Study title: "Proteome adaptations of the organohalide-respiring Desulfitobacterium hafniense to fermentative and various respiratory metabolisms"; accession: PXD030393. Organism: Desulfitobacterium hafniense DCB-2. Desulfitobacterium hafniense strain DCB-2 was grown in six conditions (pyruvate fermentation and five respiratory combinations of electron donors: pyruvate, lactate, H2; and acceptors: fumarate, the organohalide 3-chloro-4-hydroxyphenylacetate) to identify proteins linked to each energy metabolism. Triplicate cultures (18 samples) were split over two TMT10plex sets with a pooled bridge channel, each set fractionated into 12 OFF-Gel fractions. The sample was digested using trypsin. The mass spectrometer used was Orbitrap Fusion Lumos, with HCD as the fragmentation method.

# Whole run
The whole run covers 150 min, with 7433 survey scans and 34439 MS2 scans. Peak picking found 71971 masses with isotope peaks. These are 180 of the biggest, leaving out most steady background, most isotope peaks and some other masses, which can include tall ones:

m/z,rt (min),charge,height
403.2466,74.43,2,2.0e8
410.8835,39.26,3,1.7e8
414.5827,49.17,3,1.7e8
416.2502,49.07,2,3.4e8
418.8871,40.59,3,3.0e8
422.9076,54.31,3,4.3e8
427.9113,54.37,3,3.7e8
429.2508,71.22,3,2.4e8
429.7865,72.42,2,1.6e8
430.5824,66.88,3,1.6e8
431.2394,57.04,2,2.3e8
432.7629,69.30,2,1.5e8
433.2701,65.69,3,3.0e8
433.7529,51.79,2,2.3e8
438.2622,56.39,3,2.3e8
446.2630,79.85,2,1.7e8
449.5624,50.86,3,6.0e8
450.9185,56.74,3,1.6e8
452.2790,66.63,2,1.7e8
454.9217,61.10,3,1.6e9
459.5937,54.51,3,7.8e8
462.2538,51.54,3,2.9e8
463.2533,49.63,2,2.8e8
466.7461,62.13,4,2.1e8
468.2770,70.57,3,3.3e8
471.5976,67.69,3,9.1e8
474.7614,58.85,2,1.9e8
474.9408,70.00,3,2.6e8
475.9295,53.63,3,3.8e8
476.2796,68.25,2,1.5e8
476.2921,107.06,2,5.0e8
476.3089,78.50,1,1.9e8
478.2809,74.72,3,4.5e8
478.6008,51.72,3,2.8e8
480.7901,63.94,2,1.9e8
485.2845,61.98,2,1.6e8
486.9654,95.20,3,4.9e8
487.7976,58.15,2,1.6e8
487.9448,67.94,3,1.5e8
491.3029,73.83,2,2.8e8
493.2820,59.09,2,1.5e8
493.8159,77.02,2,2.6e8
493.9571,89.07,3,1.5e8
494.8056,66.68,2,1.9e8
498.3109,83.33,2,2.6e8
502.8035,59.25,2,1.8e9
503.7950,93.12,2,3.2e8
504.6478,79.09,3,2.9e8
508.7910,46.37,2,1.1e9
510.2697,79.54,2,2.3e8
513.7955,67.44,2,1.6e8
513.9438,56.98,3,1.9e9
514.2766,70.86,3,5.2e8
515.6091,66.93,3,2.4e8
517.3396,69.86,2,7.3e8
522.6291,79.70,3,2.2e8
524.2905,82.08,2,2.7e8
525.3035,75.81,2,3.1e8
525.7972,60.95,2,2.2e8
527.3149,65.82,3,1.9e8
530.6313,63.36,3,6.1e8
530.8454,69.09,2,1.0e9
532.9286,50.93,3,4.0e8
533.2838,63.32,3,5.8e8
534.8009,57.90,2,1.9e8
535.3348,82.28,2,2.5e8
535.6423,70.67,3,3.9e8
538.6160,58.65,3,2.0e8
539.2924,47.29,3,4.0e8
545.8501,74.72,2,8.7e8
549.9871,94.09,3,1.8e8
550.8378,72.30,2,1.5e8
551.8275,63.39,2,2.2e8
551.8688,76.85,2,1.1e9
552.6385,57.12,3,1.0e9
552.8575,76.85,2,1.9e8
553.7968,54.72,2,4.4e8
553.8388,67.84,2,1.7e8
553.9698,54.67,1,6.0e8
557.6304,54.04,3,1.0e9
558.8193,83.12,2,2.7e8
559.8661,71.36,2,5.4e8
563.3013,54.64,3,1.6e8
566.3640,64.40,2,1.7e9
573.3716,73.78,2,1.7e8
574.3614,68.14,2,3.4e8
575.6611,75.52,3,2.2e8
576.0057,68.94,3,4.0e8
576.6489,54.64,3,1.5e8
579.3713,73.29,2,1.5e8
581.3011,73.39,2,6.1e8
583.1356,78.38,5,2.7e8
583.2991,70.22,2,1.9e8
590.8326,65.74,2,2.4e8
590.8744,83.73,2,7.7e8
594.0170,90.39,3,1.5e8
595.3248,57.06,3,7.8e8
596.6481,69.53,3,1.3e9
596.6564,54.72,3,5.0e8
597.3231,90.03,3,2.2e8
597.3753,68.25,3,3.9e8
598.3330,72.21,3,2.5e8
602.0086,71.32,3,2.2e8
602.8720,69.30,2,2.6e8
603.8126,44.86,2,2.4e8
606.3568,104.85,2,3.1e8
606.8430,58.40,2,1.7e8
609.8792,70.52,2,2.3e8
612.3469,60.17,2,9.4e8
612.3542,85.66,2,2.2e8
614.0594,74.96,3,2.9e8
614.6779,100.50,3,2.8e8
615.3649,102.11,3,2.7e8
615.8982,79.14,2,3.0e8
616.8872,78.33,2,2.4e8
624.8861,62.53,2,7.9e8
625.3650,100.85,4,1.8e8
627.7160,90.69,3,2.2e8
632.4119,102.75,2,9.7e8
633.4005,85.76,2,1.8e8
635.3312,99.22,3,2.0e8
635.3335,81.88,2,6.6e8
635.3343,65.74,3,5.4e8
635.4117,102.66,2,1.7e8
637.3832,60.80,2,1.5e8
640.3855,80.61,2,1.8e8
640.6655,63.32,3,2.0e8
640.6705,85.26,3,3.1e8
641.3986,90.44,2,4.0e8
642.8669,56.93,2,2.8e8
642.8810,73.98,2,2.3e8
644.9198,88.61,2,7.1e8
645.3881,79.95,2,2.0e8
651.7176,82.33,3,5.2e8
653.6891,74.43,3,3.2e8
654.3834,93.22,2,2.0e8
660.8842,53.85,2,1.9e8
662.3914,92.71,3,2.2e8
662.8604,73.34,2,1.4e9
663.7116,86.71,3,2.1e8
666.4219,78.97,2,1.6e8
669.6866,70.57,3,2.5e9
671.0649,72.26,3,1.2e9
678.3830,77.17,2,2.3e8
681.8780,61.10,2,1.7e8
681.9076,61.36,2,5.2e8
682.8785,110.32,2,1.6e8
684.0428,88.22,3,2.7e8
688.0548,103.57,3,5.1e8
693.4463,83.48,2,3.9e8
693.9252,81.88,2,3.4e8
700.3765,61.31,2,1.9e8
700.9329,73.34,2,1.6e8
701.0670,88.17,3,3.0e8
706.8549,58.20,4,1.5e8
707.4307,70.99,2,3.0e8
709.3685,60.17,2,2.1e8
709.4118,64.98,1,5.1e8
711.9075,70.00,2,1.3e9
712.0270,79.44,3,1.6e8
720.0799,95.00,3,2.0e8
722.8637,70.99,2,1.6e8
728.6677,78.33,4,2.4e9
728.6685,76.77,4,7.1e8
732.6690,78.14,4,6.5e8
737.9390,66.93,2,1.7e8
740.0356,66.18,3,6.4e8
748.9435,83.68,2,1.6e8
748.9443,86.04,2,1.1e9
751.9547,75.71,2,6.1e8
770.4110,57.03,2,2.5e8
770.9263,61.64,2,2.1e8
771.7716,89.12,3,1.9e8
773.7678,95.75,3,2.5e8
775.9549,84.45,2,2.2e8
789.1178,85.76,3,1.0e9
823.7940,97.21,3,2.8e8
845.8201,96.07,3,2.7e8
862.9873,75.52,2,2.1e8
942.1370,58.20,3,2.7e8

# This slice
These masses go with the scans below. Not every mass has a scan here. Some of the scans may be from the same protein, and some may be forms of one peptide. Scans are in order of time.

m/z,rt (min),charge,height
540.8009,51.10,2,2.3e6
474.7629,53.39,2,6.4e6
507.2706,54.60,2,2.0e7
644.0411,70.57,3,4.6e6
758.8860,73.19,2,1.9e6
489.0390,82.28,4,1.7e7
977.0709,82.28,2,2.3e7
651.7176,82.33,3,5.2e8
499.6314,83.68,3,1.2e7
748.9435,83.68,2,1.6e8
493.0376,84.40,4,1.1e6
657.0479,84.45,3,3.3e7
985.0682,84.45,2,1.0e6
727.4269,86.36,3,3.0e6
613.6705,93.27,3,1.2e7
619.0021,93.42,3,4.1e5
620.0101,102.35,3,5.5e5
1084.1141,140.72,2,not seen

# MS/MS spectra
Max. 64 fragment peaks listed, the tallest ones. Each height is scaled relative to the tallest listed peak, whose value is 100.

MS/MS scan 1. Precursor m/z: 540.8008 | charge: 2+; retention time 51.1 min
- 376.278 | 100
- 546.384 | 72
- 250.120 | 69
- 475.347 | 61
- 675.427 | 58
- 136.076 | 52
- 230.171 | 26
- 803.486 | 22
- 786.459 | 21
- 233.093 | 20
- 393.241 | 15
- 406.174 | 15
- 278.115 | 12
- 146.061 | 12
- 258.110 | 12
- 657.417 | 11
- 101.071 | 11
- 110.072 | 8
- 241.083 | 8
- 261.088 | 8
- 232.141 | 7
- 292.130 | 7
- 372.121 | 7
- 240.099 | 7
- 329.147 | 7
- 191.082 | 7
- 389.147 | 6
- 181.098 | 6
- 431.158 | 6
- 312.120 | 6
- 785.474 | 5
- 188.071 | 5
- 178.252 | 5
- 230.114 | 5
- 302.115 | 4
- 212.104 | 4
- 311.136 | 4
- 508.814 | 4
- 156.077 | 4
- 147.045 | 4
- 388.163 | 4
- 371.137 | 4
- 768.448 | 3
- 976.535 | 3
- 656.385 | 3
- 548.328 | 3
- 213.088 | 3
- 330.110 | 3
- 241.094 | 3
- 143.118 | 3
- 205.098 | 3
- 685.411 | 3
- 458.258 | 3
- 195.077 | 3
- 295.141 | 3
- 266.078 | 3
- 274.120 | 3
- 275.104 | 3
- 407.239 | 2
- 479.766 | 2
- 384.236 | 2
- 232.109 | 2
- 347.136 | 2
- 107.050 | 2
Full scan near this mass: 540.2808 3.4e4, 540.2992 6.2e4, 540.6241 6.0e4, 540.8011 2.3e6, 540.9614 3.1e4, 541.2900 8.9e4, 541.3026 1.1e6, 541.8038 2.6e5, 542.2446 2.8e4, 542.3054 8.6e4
Marked peaks:
* 376.278 = y1+
* 475.347 = y2+
* 546.384 = y3+
* 675.427 = y4+
* 803.486 = y5+
* 278.115 = b2+
* 406.174 = b3+
* 657.417 = y4-H2O+
* 785.474 = y5-H2O+
* 786.459 = y5-NH3+
* 393.241 = y5-H2O++
* 261.088 = b2-NH3+
* 388.163 = b3-H2O+
* 389.147 = b3-NH3+
* 250.120 = a2+
* 230.114 = int. QE-CO
* 240.099 = int. QE-H2O
* 258.110 = int. QE
* 292.130 = int. YQ
* 311.136 = int. QEA-H2O
* 329.147 = int. QEA
* 101.071 = Imm-Q
* 136.076 = Imm-Y
* 230.171 = whole tag
Peptide call: NYQEAVK[TMT6plex]
Confidence in the match: high, 99%
Source protein: Large ribosomal subunit protein uL1 (rplA, B8G1V1)

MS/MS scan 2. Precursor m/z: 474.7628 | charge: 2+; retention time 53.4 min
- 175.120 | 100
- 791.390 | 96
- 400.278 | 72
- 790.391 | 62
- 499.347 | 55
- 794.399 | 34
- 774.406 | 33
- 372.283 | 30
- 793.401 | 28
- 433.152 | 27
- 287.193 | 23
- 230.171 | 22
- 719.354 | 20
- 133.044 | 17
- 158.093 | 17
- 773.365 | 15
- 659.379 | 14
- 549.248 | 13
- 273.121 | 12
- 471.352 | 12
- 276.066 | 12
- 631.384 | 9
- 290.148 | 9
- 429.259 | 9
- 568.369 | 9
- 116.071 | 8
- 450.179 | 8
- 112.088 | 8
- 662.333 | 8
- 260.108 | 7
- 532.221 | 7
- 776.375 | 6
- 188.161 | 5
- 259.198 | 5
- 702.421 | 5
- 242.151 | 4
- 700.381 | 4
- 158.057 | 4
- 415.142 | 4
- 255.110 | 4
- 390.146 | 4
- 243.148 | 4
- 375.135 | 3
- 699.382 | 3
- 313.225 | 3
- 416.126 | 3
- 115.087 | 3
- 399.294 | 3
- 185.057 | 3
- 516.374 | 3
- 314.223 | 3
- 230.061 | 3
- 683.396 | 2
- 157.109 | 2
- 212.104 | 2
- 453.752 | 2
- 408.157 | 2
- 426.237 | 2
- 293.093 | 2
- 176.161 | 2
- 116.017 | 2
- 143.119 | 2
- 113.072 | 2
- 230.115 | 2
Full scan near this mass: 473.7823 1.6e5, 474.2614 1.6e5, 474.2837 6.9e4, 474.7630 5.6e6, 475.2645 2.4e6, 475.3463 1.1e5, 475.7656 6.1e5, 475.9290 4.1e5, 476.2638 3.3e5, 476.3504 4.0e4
Marked peaks: -
Peptide call: no reliable match

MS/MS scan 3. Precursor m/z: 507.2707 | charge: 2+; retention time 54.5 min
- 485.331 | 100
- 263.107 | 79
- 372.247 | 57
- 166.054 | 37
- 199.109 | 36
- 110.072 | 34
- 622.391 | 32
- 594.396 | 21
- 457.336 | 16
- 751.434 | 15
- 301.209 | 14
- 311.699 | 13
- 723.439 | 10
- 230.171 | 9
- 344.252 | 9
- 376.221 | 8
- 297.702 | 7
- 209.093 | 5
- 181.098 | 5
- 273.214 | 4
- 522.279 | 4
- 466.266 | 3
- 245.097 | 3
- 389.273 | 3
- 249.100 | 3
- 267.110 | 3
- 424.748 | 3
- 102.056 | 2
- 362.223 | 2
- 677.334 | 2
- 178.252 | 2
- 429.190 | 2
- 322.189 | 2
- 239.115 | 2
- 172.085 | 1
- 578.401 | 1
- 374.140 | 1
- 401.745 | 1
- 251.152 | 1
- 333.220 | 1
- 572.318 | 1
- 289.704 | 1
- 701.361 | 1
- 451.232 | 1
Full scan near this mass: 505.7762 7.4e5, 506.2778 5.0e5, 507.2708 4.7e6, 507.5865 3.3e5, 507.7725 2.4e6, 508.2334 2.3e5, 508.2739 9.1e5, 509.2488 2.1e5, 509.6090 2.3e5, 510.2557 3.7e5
Marked peaks:
* 166.054 = y1+
* 263.107 = y2+
* 301.209 = b1+
* 372.247 = b2+
* 485.331 = b3+
* 622.391 = b4+
* 311.699 = b4++
* 751.434 = b5+
* 376.221 = b5++
* 424.748 = b6++
* 199.109 = y2-CH4SO+
* 245.097 = y2-H2O+
* 374.140 = y3-H2O+
* 273.214 = a1+
* 344.252 = a2+
* 457.336 = a3+
* 594.396 = a4+
* 723.439 = a5+
* 239.115 = int. HE-CO
* 249.100 = int. HE-H2O
* 251.152 = int. LH
* 267.110 = int. HE
* 322.189 = int. ALH
* 451.232 = int. ALHE
* 102.056 = Imm-E
* 110.072 = Imm-H
* 230.171 = whole tag
Peptide call: [TMT6plex]-AALHEPM[Oxidation]
Confidence in the match: high, 99%
Source protein: Large ribosomal subunit protein uL1 (rplA, B8G1V1)

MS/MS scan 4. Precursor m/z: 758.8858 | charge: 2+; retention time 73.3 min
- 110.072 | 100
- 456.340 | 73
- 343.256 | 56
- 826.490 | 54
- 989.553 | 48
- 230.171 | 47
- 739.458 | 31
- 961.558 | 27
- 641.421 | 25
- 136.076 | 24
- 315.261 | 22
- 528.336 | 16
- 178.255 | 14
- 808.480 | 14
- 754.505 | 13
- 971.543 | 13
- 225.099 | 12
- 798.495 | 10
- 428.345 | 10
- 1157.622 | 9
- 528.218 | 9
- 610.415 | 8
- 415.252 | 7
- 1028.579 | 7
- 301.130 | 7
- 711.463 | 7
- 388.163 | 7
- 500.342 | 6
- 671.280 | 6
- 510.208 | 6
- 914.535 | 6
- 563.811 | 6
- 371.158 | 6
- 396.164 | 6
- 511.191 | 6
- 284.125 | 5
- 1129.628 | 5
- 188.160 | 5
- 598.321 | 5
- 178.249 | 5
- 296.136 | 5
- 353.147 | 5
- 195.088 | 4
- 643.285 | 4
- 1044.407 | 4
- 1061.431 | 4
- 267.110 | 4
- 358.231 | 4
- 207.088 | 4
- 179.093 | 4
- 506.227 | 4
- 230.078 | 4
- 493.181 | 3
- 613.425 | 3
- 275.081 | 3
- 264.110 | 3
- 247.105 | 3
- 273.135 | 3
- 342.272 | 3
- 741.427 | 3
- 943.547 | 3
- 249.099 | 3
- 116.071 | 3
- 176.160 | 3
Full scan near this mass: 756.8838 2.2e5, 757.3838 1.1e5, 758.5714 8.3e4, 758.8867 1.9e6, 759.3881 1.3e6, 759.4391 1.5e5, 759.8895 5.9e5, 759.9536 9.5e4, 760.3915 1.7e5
Marked peaks:
* 247.105 = y2+
* 528.218 = y5+
* 1061.431 = y10+
* 343.256 = b1+
* 456.340 = b2+
* 610.415 = b4+
* 739.458 = b5+
* 826.490 = b6+
* 989.553 = b7+
* 563.811 = b8++
* 230.078 = y2-NH3+
* 510.208 = y5-H2O+
* 511.191 = y5-NH3+
* 1044.407 = y10-NH3+
* 808.480 = b6-H2O+
* 971.543 = b7-H2O+
* 598.321 = b9-H2O++
* 315.261 = a1+
* 428.345 = a2+
* 711.463 = a5+
* 798.495 = a6+
* 961.558 = a7+
* 207.088 = int. HS-H2O
* 225.099 = int. HS
* 273.135 = int. YH-CO
* 284.125 = int. PGE
* 301.130 = int. YH
* 371.158 = int. PGES
* 388.163 = int. SYH
* 396.164 = int. HSGN
* 671.280 = int. PGESYH
* 110.072 = Imm-H
* 136.076 = Imm-Y
* 230.171 = whole tag
Peptide call: [TMT6plex]-LLPGESYHSGNN
Confidence in the match: high, 99%
Source protein: Uncharacterized protein (Dhaf_1264, B8G1A6)

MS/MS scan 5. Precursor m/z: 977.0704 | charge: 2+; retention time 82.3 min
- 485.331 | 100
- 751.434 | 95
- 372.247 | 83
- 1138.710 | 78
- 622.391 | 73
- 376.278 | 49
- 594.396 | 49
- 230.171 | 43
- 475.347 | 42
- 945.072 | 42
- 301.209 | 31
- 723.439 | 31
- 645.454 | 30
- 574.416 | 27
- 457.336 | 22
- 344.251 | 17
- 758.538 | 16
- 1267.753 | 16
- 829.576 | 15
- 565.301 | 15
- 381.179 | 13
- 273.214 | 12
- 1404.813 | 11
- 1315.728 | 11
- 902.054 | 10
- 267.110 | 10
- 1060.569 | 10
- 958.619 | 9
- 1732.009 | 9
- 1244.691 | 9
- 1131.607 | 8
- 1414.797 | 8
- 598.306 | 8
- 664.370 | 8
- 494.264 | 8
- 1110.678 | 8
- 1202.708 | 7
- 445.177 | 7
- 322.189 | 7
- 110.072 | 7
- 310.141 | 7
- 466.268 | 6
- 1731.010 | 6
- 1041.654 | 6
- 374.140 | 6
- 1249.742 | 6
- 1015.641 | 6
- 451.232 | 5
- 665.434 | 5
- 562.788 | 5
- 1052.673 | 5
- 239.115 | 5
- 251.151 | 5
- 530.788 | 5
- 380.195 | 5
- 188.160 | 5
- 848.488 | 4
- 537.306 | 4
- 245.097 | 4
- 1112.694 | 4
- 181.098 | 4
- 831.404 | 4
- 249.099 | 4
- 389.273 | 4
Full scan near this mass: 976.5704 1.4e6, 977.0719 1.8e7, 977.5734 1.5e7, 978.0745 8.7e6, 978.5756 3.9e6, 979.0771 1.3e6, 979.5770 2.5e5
Compared with scan 3, this peptide measures about 939.60 Da heavier. Shared peaks include scan 3's b1+, b2+, b3+, b4+ and b5+. Moved by the same mass: scan 3's y2+ to 1202.708 (y9+ here).
Marked peaks:
* 376.278 = y1+
* 475.347 = y2+
* 574.416 = y3+
* 645.454 = y4+
* 758.538 = y5+
* 829.576 = y6+
* 958.619 = y7+
* 1202.708 = y9+
* 301.209 = b1+
* 372.247 = b2+
* 485.331 = b3+
* 622.391 = b4+
* 751.434 = b5+
* 848.488 = b6+
* 562.788 = b8++
* 598.306 = b9++
* 1041.654 = y8-CH4SO+
* 1138.710 = y9-CH4SO+
* 1267.753 = y10-CH4SO+
* 1404.813 = y11-CH4SO+
* 1060.569 = b8-CH4SO+
* 1131.607 = b9-CH4SO+
* 1244.691 = b10-CH4SO+
* 1315.728 = b11-CH4SO+
* 1414.797 = b12-CH4SO+
* 273.214 = a1+
* 344.251 = a2+
* 457.336 = a3+
* 594.396 = a4+
* 723.439 = a5+
* 945.072 = precursor-CH4SO++
* 239.115 = int. HE-CO
* 245.097 = int. PM[Oxidation]
* 249.099 = int. HE-H2O
* 251.151 = int. LH
* 267.110 = int. HE
* 322.189 = int. ALH
* 374.140 = int. EPM[Oxidation]
* 380.195 = int. LHE
* 445.177 = int. PM[Oxidation]EA
* 451.232 = int. ALHE
* 110.072 = Imm-H
* 230.171 = whole tag
Peptide call: [TMT6plex]-AALHEPM[Oxidation]EALAVVK[TMT6plex]
Confidence in the match: high, 99%
Source protein: Large ribosomal subunit protein uL1 (rplA, B8G1V1)

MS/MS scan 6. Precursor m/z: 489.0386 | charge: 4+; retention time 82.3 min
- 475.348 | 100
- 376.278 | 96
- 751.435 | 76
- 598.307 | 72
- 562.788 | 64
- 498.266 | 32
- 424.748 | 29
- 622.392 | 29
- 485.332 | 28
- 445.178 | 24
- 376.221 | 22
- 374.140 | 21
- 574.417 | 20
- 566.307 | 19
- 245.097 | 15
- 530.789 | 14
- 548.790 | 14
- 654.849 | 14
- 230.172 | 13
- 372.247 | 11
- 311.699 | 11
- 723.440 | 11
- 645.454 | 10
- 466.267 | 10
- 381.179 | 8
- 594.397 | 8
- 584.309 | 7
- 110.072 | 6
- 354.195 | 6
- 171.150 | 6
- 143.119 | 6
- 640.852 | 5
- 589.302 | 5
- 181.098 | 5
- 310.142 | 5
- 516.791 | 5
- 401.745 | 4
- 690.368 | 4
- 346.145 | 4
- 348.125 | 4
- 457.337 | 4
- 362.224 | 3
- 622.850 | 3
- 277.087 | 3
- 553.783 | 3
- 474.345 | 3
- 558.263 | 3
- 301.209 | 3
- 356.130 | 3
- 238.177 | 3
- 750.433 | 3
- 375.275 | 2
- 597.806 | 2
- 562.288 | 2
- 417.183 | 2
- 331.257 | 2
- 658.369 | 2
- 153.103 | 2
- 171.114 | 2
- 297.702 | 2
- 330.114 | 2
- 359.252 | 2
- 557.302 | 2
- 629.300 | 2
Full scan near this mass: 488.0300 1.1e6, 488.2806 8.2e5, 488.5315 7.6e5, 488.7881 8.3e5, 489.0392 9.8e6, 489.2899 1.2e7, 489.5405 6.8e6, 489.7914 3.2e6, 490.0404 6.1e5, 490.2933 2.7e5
Same neutral mass as scan 5, in a different charge state and at about the same time. The peaks in common include scan 5's b4+, b5+, b8++, b9++, y1+, y2+, y3+ and y4+.
Marked peaks:
* 376.278 = y1+
* 475.348 = y2+
* 238.177 = y2++
* 574.417 = y3+
* 645.454 = y4+
* 301.209 = b1+
* 372.247 = b2+
* 485.332 = b3+
* 622.392 = b4+
* 311.699 = b4++
* 751.435 = b5+
* 376.221 = b5++
* 424.748 = b6++
* 498.266 = b7++
* 562.788 = b8++
* 598.307 = b9++
* 654.849 = b10++
* 690.368 = b11++
* 359.252 = y1-NH3+
* 553.783 = b8-H2O++
* 589.302 = b9-H2O++
* 457.337 = a3+
* 594.397 = a4+
* 723.440 = a5+
* 143.119 = int. AV-CO
* 171.114 = int. AV
* 245.097 = int. PM[Oxidation]
* 277.087 = int. M[Oxidation]E
* 330.114 = int. M[Oxidation]EA-H2O
* 348.125 = int. M[Oxidation]EA
* 356.130 = int. EPM[Oxidation]-H2O
* 374.140 = int. EPM[Oxidation]
* 445.178 = int. PM[Oxidation]EA
* 558.263 = int. PM[Oxidation]EAL
* 629.300 = int. PM[Oxidation]EALA
* 110.072 = Imm-H
* 230.172 = whole tag
Peptide call: [TMT6plex]-AALHEPM[Oxidation]EALAVVK[TMT6plex]
Confidence in the match: high, 99%
Source protein: Large ribosomal subunit protein uL1 (rplA, B8G1V1)

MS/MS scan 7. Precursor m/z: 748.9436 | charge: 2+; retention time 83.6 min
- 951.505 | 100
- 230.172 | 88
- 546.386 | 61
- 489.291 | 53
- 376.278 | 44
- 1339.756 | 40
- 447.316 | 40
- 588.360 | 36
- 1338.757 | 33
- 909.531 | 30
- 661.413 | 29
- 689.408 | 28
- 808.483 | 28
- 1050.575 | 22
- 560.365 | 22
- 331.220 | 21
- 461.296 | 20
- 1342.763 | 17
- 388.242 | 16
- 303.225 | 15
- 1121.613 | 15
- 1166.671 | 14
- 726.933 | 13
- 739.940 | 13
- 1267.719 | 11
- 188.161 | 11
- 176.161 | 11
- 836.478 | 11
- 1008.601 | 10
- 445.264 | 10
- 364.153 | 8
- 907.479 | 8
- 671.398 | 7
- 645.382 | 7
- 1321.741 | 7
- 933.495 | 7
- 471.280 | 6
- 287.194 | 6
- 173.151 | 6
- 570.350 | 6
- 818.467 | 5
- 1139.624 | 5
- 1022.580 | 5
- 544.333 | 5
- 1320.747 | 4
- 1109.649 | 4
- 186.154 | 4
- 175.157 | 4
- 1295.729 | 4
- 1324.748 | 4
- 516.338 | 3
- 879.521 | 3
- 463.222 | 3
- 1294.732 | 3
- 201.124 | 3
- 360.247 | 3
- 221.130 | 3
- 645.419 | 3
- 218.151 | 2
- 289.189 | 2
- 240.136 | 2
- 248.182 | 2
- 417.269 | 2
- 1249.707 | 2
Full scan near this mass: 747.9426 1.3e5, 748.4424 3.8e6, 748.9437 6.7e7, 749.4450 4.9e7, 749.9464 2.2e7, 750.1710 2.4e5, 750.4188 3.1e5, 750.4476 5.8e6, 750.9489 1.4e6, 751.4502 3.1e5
Marked peaks:
* 376.278 = y1+
* 447.316 = y2+
* 546.386 = y3+
* 661.413 = y4+
* 808.483 = y5+
* 909.531 = y6+
* 1008.601 = y7+
* 1109.649 = y8+
* 1166.671 = y9+
* 331.220 = b1+
* 388.242 = b2+
* 489.291 = b3+
* 588.360 = b4+
* 689.408 = b5+
* 836.478 = b6+
* 951.505 = b7+
* 1050.575 = b8+
* 1121.613 = b9+
* 471.280 = b3-H2O+
* 570.350 = b4-H2O+
* 671.398 = b5-H2O+
* 818.467 = b6-H2O+
* 933.495 = b7-H2O+
* 303.225 = a1+
* 360.247 = a2+
* 461.296 = a3+
* 560.365 = a4+
* 1022.580 = a8+
* 739.940 = precursor-H2O++
* 201.124 = int. TV
* 364.153 = int. TFD
* 463.222 = int. VTFD
* 230.172 = whole tag
Peptide call: [TMT6plex]-TGTVTFDVAK[TMT6plex]
Confidence in the match: high, 99%
Source protein: Large ribosomal subunit protein uL1 (rplA, B8G1V1)

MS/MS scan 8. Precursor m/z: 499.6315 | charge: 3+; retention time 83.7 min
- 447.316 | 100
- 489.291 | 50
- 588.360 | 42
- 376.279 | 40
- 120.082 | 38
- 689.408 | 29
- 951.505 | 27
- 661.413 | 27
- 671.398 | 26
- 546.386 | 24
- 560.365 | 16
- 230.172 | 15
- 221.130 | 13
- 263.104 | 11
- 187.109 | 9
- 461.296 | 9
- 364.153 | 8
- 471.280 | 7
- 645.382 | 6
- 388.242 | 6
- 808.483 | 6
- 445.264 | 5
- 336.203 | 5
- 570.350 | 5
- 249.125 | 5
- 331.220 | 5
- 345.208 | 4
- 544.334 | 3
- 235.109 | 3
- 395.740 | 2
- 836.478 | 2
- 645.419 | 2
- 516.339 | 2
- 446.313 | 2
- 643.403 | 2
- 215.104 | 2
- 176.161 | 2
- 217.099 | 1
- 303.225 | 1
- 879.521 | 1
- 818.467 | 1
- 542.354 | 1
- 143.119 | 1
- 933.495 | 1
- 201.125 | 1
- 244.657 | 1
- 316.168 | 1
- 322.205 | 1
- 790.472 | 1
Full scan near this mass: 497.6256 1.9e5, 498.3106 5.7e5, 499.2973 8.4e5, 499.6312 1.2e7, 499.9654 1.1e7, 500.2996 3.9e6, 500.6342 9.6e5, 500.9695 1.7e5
Same neutral mass as scan 7, at another charge and at about the same time. Recurring here: scan 7's b5+, b6+, b7+, y1+, y2+, y3+, y4+ and y5+.
Marked peaks:
* 376.279 = y1+
* 447.316 = y2+
* 546.386 = y3+
* 661.413 = y4+
* 808.483 = y5+
* 331.220 = b1+
* 388.242 = b2+
* 489.291 = b3+
* 588.360 = b4+
* 689.408 = b5+
* 836.478 = b6+
* 951.505 = b7+
* 643.403 = y4-H2O+
* 322.205 = y4-H2O++
* 790.472 = y5-H2O+
* 395.740 = y5-H2O++
* 471.280 = b3-H2O+
* 570.350 = b4-H2O+
* 671.398 = b5-H2O+
* 818.467 = b6-H2O+
* 933.495 = b7-H2O+
* 303.225 = a1+
* 461.296 = a3+
* 560.365 = a4+
* 187.109 = int. DV-CO
* 201.125 = int. TV
* 215.104 = int. DV
* 221.130 = int. TF-CO
* 235.109 = int. FD-CO
* 249.125 = int. TF
* 263.104 = int. FD
* 364.153 = int. TFD
* 120.082 = Imm-F
* 230.172 = whole tag
Peptide call: [TMT6plex]-TGTVTFDVAK[TMT6plex]
Confidence in the match: high, 99%
Source protein: Large ribosomal subunit protein uL1 (rplA, B8G1V1)

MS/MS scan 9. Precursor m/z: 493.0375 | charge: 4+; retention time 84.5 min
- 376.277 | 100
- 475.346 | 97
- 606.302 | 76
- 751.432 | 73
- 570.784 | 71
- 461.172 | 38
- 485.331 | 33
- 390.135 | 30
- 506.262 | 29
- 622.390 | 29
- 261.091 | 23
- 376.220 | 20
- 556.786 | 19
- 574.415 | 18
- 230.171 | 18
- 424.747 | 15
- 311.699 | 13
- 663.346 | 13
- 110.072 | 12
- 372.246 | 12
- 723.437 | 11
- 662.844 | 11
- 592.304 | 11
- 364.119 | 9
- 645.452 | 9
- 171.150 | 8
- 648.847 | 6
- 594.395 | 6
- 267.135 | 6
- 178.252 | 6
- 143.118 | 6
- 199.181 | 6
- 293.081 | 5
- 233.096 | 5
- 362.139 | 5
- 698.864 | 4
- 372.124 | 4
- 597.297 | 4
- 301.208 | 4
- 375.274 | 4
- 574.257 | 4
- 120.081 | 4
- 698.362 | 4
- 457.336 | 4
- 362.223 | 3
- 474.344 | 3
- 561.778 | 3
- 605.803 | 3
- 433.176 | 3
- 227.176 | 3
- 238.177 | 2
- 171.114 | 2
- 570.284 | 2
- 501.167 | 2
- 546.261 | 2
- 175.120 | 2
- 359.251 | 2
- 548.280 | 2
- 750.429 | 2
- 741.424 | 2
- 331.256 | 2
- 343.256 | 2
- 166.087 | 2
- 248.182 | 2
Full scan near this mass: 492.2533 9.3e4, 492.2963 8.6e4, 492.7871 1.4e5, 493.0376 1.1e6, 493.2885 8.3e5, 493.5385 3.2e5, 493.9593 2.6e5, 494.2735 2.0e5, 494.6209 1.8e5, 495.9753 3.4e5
Compared with scan 5, this peptide measures about 15.99 Da heavier. The peaks in common include that scan's b2+, b3+, b4+, b5+, y1+, y2+, y3+ and y4+. Shifted by that mass, divided by the ion's charge: scan 5's b8++ to 570.784, b9++ to 606.302.
Marked peaks:
* 376.277 = y1+
* 475.346 = y2+
* 238.177 = y2++
* 574.415 = y3+
* 645.452 = y4+
* 301.208 = b1+
* 372.246 = b2+
* 485.331 = b3+
* 622.390 = b4+
* 311.699 = b4++
* 751.432 = b5+
* 376.220 = b5++
* 424.747 = b6++
* 506.262 = b7++
* 570.784 = b8++
* 606.302 = b9++
* 662.844 = b10++
* 698.362 = b11++
* 359.251 = y1-NH3+
* 561.778 = b8-H2O++
* 597.297 = b9-H2O++
* 457.336 = a3+
* 594.395 = a4+
* 723.437 = a5+
* 143.118 = int. AV-CO
* 171.114 = int. AV
* 233.096 = int. PM[Dioxidation]-CO
* 261.091 = int. PM[Dioxidation]
* 293.081 = int. M[Dioxidation]E
* 364.119 = int. M[Dioxidation]EA
* 372.124 = int. EPM[Dioxidation]-H2O
* 390.135 = int. EPM[Dioxidation]
* 461.172 = int. PM[Dioxidation]EA
* 574.257 = int. PM[Dioxidation]EAL
* 110.072 = Imm-H
* 230.171 = whole tag
* 663.346 = b10++ M+1
* 698.864 = b11++ M+1
Peptide call: [TMT6plex]-AALHEPM[Dioxidation]EALAVVK[TMT6plex]
Confidence in the match: fairly high, 90%
Source protein: Large ribosomal subunit protein uL1 (rplA, B8G1V1)

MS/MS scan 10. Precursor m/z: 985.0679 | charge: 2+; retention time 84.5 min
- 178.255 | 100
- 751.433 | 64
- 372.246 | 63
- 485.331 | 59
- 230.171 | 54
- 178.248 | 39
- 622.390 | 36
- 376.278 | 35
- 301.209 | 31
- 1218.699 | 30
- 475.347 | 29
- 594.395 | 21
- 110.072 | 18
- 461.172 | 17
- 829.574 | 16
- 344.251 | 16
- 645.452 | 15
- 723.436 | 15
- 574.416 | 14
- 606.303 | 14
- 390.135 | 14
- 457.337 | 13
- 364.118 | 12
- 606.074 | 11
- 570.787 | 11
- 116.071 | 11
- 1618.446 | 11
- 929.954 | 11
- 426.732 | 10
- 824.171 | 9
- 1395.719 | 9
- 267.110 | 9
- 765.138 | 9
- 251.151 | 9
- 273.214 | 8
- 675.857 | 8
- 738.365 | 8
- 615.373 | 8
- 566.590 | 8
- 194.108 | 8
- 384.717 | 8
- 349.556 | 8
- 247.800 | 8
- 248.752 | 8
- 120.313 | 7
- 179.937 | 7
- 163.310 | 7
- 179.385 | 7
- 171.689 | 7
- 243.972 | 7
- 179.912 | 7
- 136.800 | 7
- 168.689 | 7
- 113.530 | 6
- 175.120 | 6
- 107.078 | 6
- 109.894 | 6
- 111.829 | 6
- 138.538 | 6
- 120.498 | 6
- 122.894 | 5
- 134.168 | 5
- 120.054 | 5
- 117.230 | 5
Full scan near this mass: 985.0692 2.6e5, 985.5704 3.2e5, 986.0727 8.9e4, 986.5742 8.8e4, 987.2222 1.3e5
Same neutral mass as scan 9, in a different charge state and at about the same time. The peaks in common include that scan's b4+, b5+, b8++, b9++, y1+, y2+, y3+ and y4+.
Marked peaks:
* 376.278 = y1+
* 475.347 = y2+
* 574.416 = y3+
* 645.452 = y4+
* 829.574 = y6+
* 1218.699 = y9+
* 301.209 = b1+
* 372.246 = b2+
* 485.331 = b3+
* 622.390 = b4+
* 751.433 = b5+
* 570.787 = b8++
* 606.303 = b9++
* 1395.719 = b11+
* 273.214 = a1+
* 344.251 = a2+
* 457.337 = a3+
* 594.395 = a4+
* 723.436 = a5+
* 251.151 = int. LH
* 267.110 = int. HE
* 364.118 = int. M[Dioxidation]EA
* 390.135 = int. EPM[Dioxidation]
* 461.172 = int. PM[Dioxidation]EA
* 110.072 = Imm-H
* 230.171 = whole tag
Peptide call: [TMT6plex]-AALHEPM[Dioxidation]EALAVVK[TMT6plex]
Confidence in the match: fairly high, 90%
Source protein: Large ribosomal subunit protein uL1 (rplA, B8G1V1)

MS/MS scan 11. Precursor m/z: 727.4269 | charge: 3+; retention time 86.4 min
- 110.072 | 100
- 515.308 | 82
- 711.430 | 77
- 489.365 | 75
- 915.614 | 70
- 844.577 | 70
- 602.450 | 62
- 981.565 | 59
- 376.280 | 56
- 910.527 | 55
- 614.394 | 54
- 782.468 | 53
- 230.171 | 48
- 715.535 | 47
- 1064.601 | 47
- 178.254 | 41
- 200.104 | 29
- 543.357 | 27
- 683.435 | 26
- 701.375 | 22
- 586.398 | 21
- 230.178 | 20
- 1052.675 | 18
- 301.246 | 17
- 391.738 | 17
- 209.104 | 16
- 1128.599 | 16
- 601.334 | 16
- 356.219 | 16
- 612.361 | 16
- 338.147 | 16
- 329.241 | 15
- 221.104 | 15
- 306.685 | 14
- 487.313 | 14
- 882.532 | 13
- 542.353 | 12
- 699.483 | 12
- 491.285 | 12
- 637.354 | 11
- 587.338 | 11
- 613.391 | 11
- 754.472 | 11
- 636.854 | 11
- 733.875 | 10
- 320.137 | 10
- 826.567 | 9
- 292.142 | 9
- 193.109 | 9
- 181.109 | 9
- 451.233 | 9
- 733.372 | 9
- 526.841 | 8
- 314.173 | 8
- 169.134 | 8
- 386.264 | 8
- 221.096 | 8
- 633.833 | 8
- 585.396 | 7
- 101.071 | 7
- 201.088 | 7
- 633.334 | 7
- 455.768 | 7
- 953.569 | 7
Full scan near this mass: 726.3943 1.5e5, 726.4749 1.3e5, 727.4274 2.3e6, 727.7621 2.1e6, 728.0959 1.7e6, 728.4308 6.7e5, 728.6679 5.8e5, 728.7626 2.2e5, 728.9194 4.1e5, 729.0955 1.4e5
Marked peaks:
* 376.280 = y1+
* 489.365 = y2+
* 602.450 = y3+
* 715.535 = y4+
* 844.577 = y5+
* 915.614 = y6+
* 1052.675 = y7+
* 526.841 = y7++
* 329.241 = b1+
* 386.264 = b2+
* 515.308 = b3+
* 612.361 = b4+
* 711.430 = b5+
* 782.468 = b6+
* 910.527 = b7+
* 981.565 = b8+
* 1128.599 = b9+
* 633.334 = b10++
* 733.372 = b12++
* 826.567 = y5-H2O+
* 1064.601 = b9-CH4SO+
* 301.246 = a1+
* 487.313 = a3+
* 683.435 = a5+
* 754.472 = a6+
* 882.532 = a7+
* 953.569 = a8+
* 181.109 = int. HA-CO
* 200.104 = int. AQ
* 201.088 = int. AE
* 209.104 = int. HA
* 314.173 = int. AEI
* 320.137 = int. HAE-H2O
* 338.147 = int. HAE
* 356.219 = int. EII
* 451.233 = int. HAEI
* 101.071 = Imm-Q
* 110.072 = Imm-H
* 230.171 = whole tag
* 633.833 = b10++ M+1
* 733.875 = b12++ M+1
Peptide call: [TMT6plex]-VGEPVAQAM[Oxidation]HAEIILK[TMT6plex]
Confidence in the match: high, 99%
Source protein: YlqD protein (Dhaf_0715, B8FVZ3)

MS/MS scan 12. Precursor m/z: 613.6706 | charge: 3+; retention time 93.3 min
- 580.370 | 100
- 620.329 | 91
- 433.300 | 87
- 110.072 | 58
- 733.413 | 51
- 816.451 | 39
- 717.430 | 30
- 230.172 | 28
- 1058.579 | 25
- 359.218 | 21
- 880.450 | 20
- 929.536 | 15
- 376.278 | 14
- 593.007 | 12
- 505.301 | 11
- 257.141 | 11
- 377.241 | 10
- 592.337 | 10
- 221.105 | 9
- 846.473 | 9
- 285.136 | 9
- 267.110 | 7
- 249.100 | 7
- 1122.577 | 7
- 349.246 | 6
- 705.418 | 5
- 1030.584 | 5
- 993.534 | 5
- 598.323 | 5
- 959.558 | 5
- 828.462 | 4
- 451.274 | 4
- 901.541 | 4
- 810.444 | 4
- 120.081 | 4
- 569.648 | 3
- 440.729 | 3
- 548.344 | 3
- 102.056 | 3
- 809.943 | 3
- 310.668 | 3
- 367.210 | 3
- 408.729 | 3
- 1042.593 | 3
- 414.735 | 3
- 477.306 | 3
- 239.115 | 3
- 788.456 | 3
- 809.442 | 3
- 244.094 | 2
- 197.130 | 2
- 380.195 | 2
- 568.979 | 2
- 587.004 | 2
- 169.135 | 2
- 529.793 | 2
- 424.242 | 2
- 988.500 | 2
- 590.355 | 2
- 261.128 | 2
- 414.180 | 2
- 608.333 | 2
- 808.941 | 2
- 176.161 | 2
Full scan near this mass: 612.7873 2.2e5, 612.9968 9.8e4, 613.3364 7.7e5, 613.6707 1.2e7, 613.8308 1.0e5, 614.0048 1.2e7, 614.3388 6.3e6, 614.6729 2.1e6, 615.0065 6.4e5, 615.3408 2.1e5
Marked peaks:
* 376.278 = y1+
* 433.300 = y2+
* 580.370 = y3+
* 717.430 = y4+
* 359.218 = y4++
* 846.473 = y5+
* 959.558 = y6+
* 377.241 = b1+
* 505.301 = b2+
* 620.329 = b3+
* 733.413 = b4+
* 880.450 = b5+
* 993.534 = b6+
* 1122.577 = b7+
* 828.462 = y5-H2O+
* 414.735 = y5-H2O++
* 1042.593 = y7-CH4SO+
* 816.451 = b5-CH4SO+
* 929.536 = b6-CH4SO+
* 1058.579 = b7-CH4SO+
* 349.246 = a1+
* 477.306 = a2+
* 592.337 = a3+
* 705.418 = a4+
* 239.115 = int. EH-CO
* 244.094 = int. QD
* 249.100 = int. EH-H2O
* 257.141 = int. HF-CO
* 261.128 = int. LM[Oxidation]
* 267.110 = int. EH
* 285.136 = int. HF
* 380.195 = int. LEH
* 414.180 = int. EHF
* 102.056 = Imm-E
* 110.072 = Imm-H
* 120.081 = Imm-F
* 230.172 = whole tag
Peptide call: [TMT6plex]-FQDLM[Oxidation]LEHFGK[TMT6plex]
Confidence in the match: high, 99%
Source protein: Uncharacterized protein (Dhaf_1484, B8FP11)

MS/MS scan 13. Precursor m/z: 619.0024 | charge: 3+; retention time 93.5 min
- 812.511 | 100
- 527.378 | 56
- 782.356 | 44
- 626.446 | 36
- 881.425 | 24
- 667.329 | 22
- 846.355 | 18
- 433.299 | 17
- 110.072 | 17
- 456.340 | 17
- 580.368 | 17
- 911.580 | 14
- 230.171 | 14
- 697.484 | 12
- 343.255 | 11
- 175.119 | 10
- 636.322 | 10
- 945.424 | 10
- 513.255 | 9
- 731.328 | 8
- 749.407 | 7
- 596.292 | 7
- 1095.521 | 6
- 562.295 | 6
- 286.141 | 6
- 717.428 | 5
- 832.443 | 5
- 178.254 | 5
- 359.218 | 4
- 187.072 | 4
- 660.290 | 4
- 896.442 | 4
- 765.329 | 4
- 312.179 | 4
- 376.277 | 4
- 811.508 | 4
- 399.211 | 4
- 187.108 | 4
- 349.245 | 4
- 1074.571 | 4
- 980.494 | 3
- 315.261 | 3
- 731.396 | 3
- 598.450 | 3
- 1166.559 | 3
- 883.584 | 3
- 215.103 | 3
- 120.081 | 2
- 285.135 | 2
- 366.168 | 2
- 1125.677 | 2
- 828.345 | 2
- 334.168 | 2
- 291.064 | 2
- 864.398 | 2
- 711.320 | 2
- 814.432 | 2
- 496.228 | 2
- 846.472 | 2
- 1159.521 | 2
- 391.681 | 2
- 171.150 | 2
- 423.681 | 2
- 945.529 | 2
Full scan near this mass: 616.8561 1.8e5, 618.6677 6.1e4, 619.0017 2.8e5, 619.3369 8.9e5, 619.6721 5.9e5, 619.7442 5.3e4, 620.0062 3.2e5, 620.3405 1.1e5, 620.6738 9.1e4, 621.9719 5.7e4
Against scan 12, this peptide measures about 16.00 Da heavier. Shared peaks include that scan's y1+, y2+, y3+, y4+, y4++ and y5+. Shifted by that mass: scan 12's b5+ to 896.442.
Marked peaks:
* 376.277 = y1+
* 433.299 = y2+
* 580.368 = y3+
* 717.428 = y4+
* 359.218 = y4++
* 846.472 = y5+
* 896.442 = b5+
* 349.245 = a1+
* 110.072 = Imm-H
* 120.081 = Imm-F
* 230.171 = whole tag
Peptide call: [TMT6plex]-FQDLM[Dioxidation]LEHFGK[TMT6plex]
Confidence in the match: medium, 70%
Source protein: Uncharacterized protein (Dhaf_1484, B8FP11), if the peptide is right

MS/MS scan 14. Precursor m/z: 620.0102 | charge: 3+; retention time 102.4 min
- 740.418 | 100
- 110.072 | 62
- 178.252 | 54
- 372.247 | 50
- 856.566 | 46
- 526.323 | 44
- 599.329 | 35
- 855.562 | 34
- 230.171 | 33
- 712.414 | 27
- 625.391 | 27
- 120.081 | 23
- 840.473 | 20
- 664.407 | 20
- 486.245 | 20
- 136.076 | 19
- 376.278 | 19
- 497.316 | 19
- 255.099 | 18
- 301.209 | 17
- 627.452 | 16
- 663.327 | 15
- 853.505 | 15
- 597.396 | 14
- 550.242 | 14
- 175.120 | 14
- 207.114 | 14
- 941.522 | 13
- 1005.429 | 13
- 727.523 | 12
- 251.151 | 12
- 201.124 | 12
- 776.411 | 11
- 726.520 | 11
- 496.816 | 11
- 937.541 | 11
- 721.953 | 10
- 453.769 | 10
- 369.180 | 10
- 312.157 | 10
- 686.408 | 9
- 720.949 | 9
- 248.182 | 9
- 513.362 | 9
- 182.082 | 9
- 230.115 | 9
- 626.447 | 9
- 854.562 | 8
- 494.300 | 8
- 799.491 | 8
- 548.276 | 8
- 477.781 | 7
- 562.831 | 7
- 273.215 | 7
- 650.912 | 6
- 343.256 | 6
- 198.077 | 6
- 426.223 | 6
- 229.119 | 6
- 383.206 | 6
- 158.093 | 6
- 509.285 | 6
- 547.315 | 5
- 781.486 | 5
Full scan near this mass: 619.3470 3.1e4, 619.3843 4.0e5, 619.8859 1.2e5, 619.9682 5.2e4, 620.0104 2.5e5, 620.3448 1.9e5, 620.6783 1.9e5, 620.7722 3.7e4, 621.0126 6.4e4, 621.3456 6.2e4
Marked peaks:
* 175.120 = y1+
* 550.242 = y4+
* 663.327 = y5+
* 776.411 = y6+
* 301.209 = b1+
* 372.247 = b2+
* 526.323 = b4+
* 625.391 = b5+
* 740.418 = b6+
* 853.505 = b7+
* 158.093 = y1-NH3+
* 486.245 = y4-CH4SO+
* 599.329 = y5-CH4SO+
* 712.414 = y6-CH4SO+
* 840.473 = y7-CH4SO+
* 941.522 = y8-CH4SO+
* 273.215 = a1+
* 597.396 = a5+
* 369.180 = int. PGVD
* 230.171 = whole tag
Peptide call: [TMT6plex]-AAPGVDLTQLLNNM[Oxidation]R
Confidence in the match: high, 99%
Source protein: Keratin, type I cytoskeletal 10 (KRT10, P13645, Homo sapiens) (or a close relative), a common contaminant

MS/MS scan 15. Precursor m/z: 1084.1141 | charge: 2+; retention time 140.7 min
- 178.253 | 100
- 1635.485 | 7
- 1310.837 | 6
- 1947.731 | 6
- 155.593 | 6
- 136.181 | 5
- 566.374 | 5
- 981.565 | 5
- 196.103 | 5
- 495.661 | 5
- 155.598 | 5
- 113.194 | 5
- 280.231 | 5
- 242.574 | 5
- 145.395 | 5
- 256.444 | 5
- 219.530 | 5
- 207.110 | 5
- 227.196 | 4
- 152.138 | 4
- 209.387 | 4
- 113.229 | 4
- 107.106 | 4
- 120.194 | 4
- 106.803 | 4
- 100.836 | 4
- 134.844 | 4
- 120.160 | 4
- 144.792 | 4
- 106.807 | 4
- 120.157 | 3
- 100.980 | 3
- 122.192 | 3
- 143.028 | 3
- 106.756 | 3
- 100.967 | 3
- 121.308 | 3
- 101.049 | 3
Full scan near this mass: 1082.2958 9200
Marked peaks: -
Peptide call: no confident match

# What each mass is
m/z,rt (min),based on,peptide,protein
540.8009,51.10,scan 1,NYQEAVK[TMT6plex],rplA
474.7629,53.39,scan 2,unassigned,-
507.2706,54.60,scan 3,[TMT6plex]-AALHEPM[Oxidation],rplA
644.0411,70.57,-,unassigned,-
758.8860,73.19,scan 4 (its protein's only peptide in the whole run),[TMT6plex]-LLPGESYHSGNN,Uncharacterized protein (B8G1A6) (rests on one peptide)
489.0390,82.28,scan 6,[TMT6plex]-AALHEPM[Oxidation]EALAVVK[TMT6plex],rplA
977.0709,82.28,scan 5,[TMT6plex]-AALHEPM[Oxidation]EALAVVK[TMT6plex],rplA
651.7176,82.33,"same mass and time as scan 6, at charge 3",[TMT6plex]-AALHEPM[Oxidation]EALAVVK[TMT6plex],rplA
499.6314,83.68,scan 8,[TMT6plex]-TGTVTFDVAK[TMT6plex],rplA
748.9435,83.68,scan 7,[TMT6plex]-TGTVTFDVAK[TMT6plex],rplA
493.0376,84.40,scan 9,[TMT6plex]-AALHEPM[Dioxidation]EALAVVK[TMT6plex],rplA
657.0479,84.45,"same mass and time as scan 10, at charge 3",[TMT6plex]-AALHEPM[Dioxidation]EALAVVK[TMT6plex],rplA
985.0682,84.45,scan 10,[TMT6plex]-AALHEPM[Dioxidation]EALAVVK[TMT6plex],rplA
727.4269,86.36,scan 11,[TMT6plex]-VGEPVAQAM[Oxidation]HAEIILK[TMT6plex],YlqD protein (B8FVZ3)
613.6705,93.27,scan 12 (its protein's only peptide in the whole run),[TMT6plex]-FQDLM[Oxidation]LEHFGK[TMT6plex],Uncharacterized protein (B8FP11) (rests on one peptide)
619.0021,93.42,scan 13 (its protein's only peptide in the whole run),[TMT6plex]-FQDLM[Dioxidation]LEHFGK[TMT6plex] (uncertain),"Uncharacterized protein (B8FP11), if the peptide is right (rests on one peptide)"
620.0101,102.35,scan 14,[TMT6plex]-AAPGVDLTQLLNNM[Oxidation]R,"KRT10 of Homo sapiens (or a close relative), a contaminant"
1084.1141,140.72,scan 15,unassigned,-

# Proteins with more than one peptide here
- Scans 1, 3, 5, 6, 7, 8, 9 and 10: 4 peptides of Large ribosomal subunit protein uL1 (rplA, B8G1V1). These scans cover residues 7-13, 18-31 and 142-151 of its 230 residues.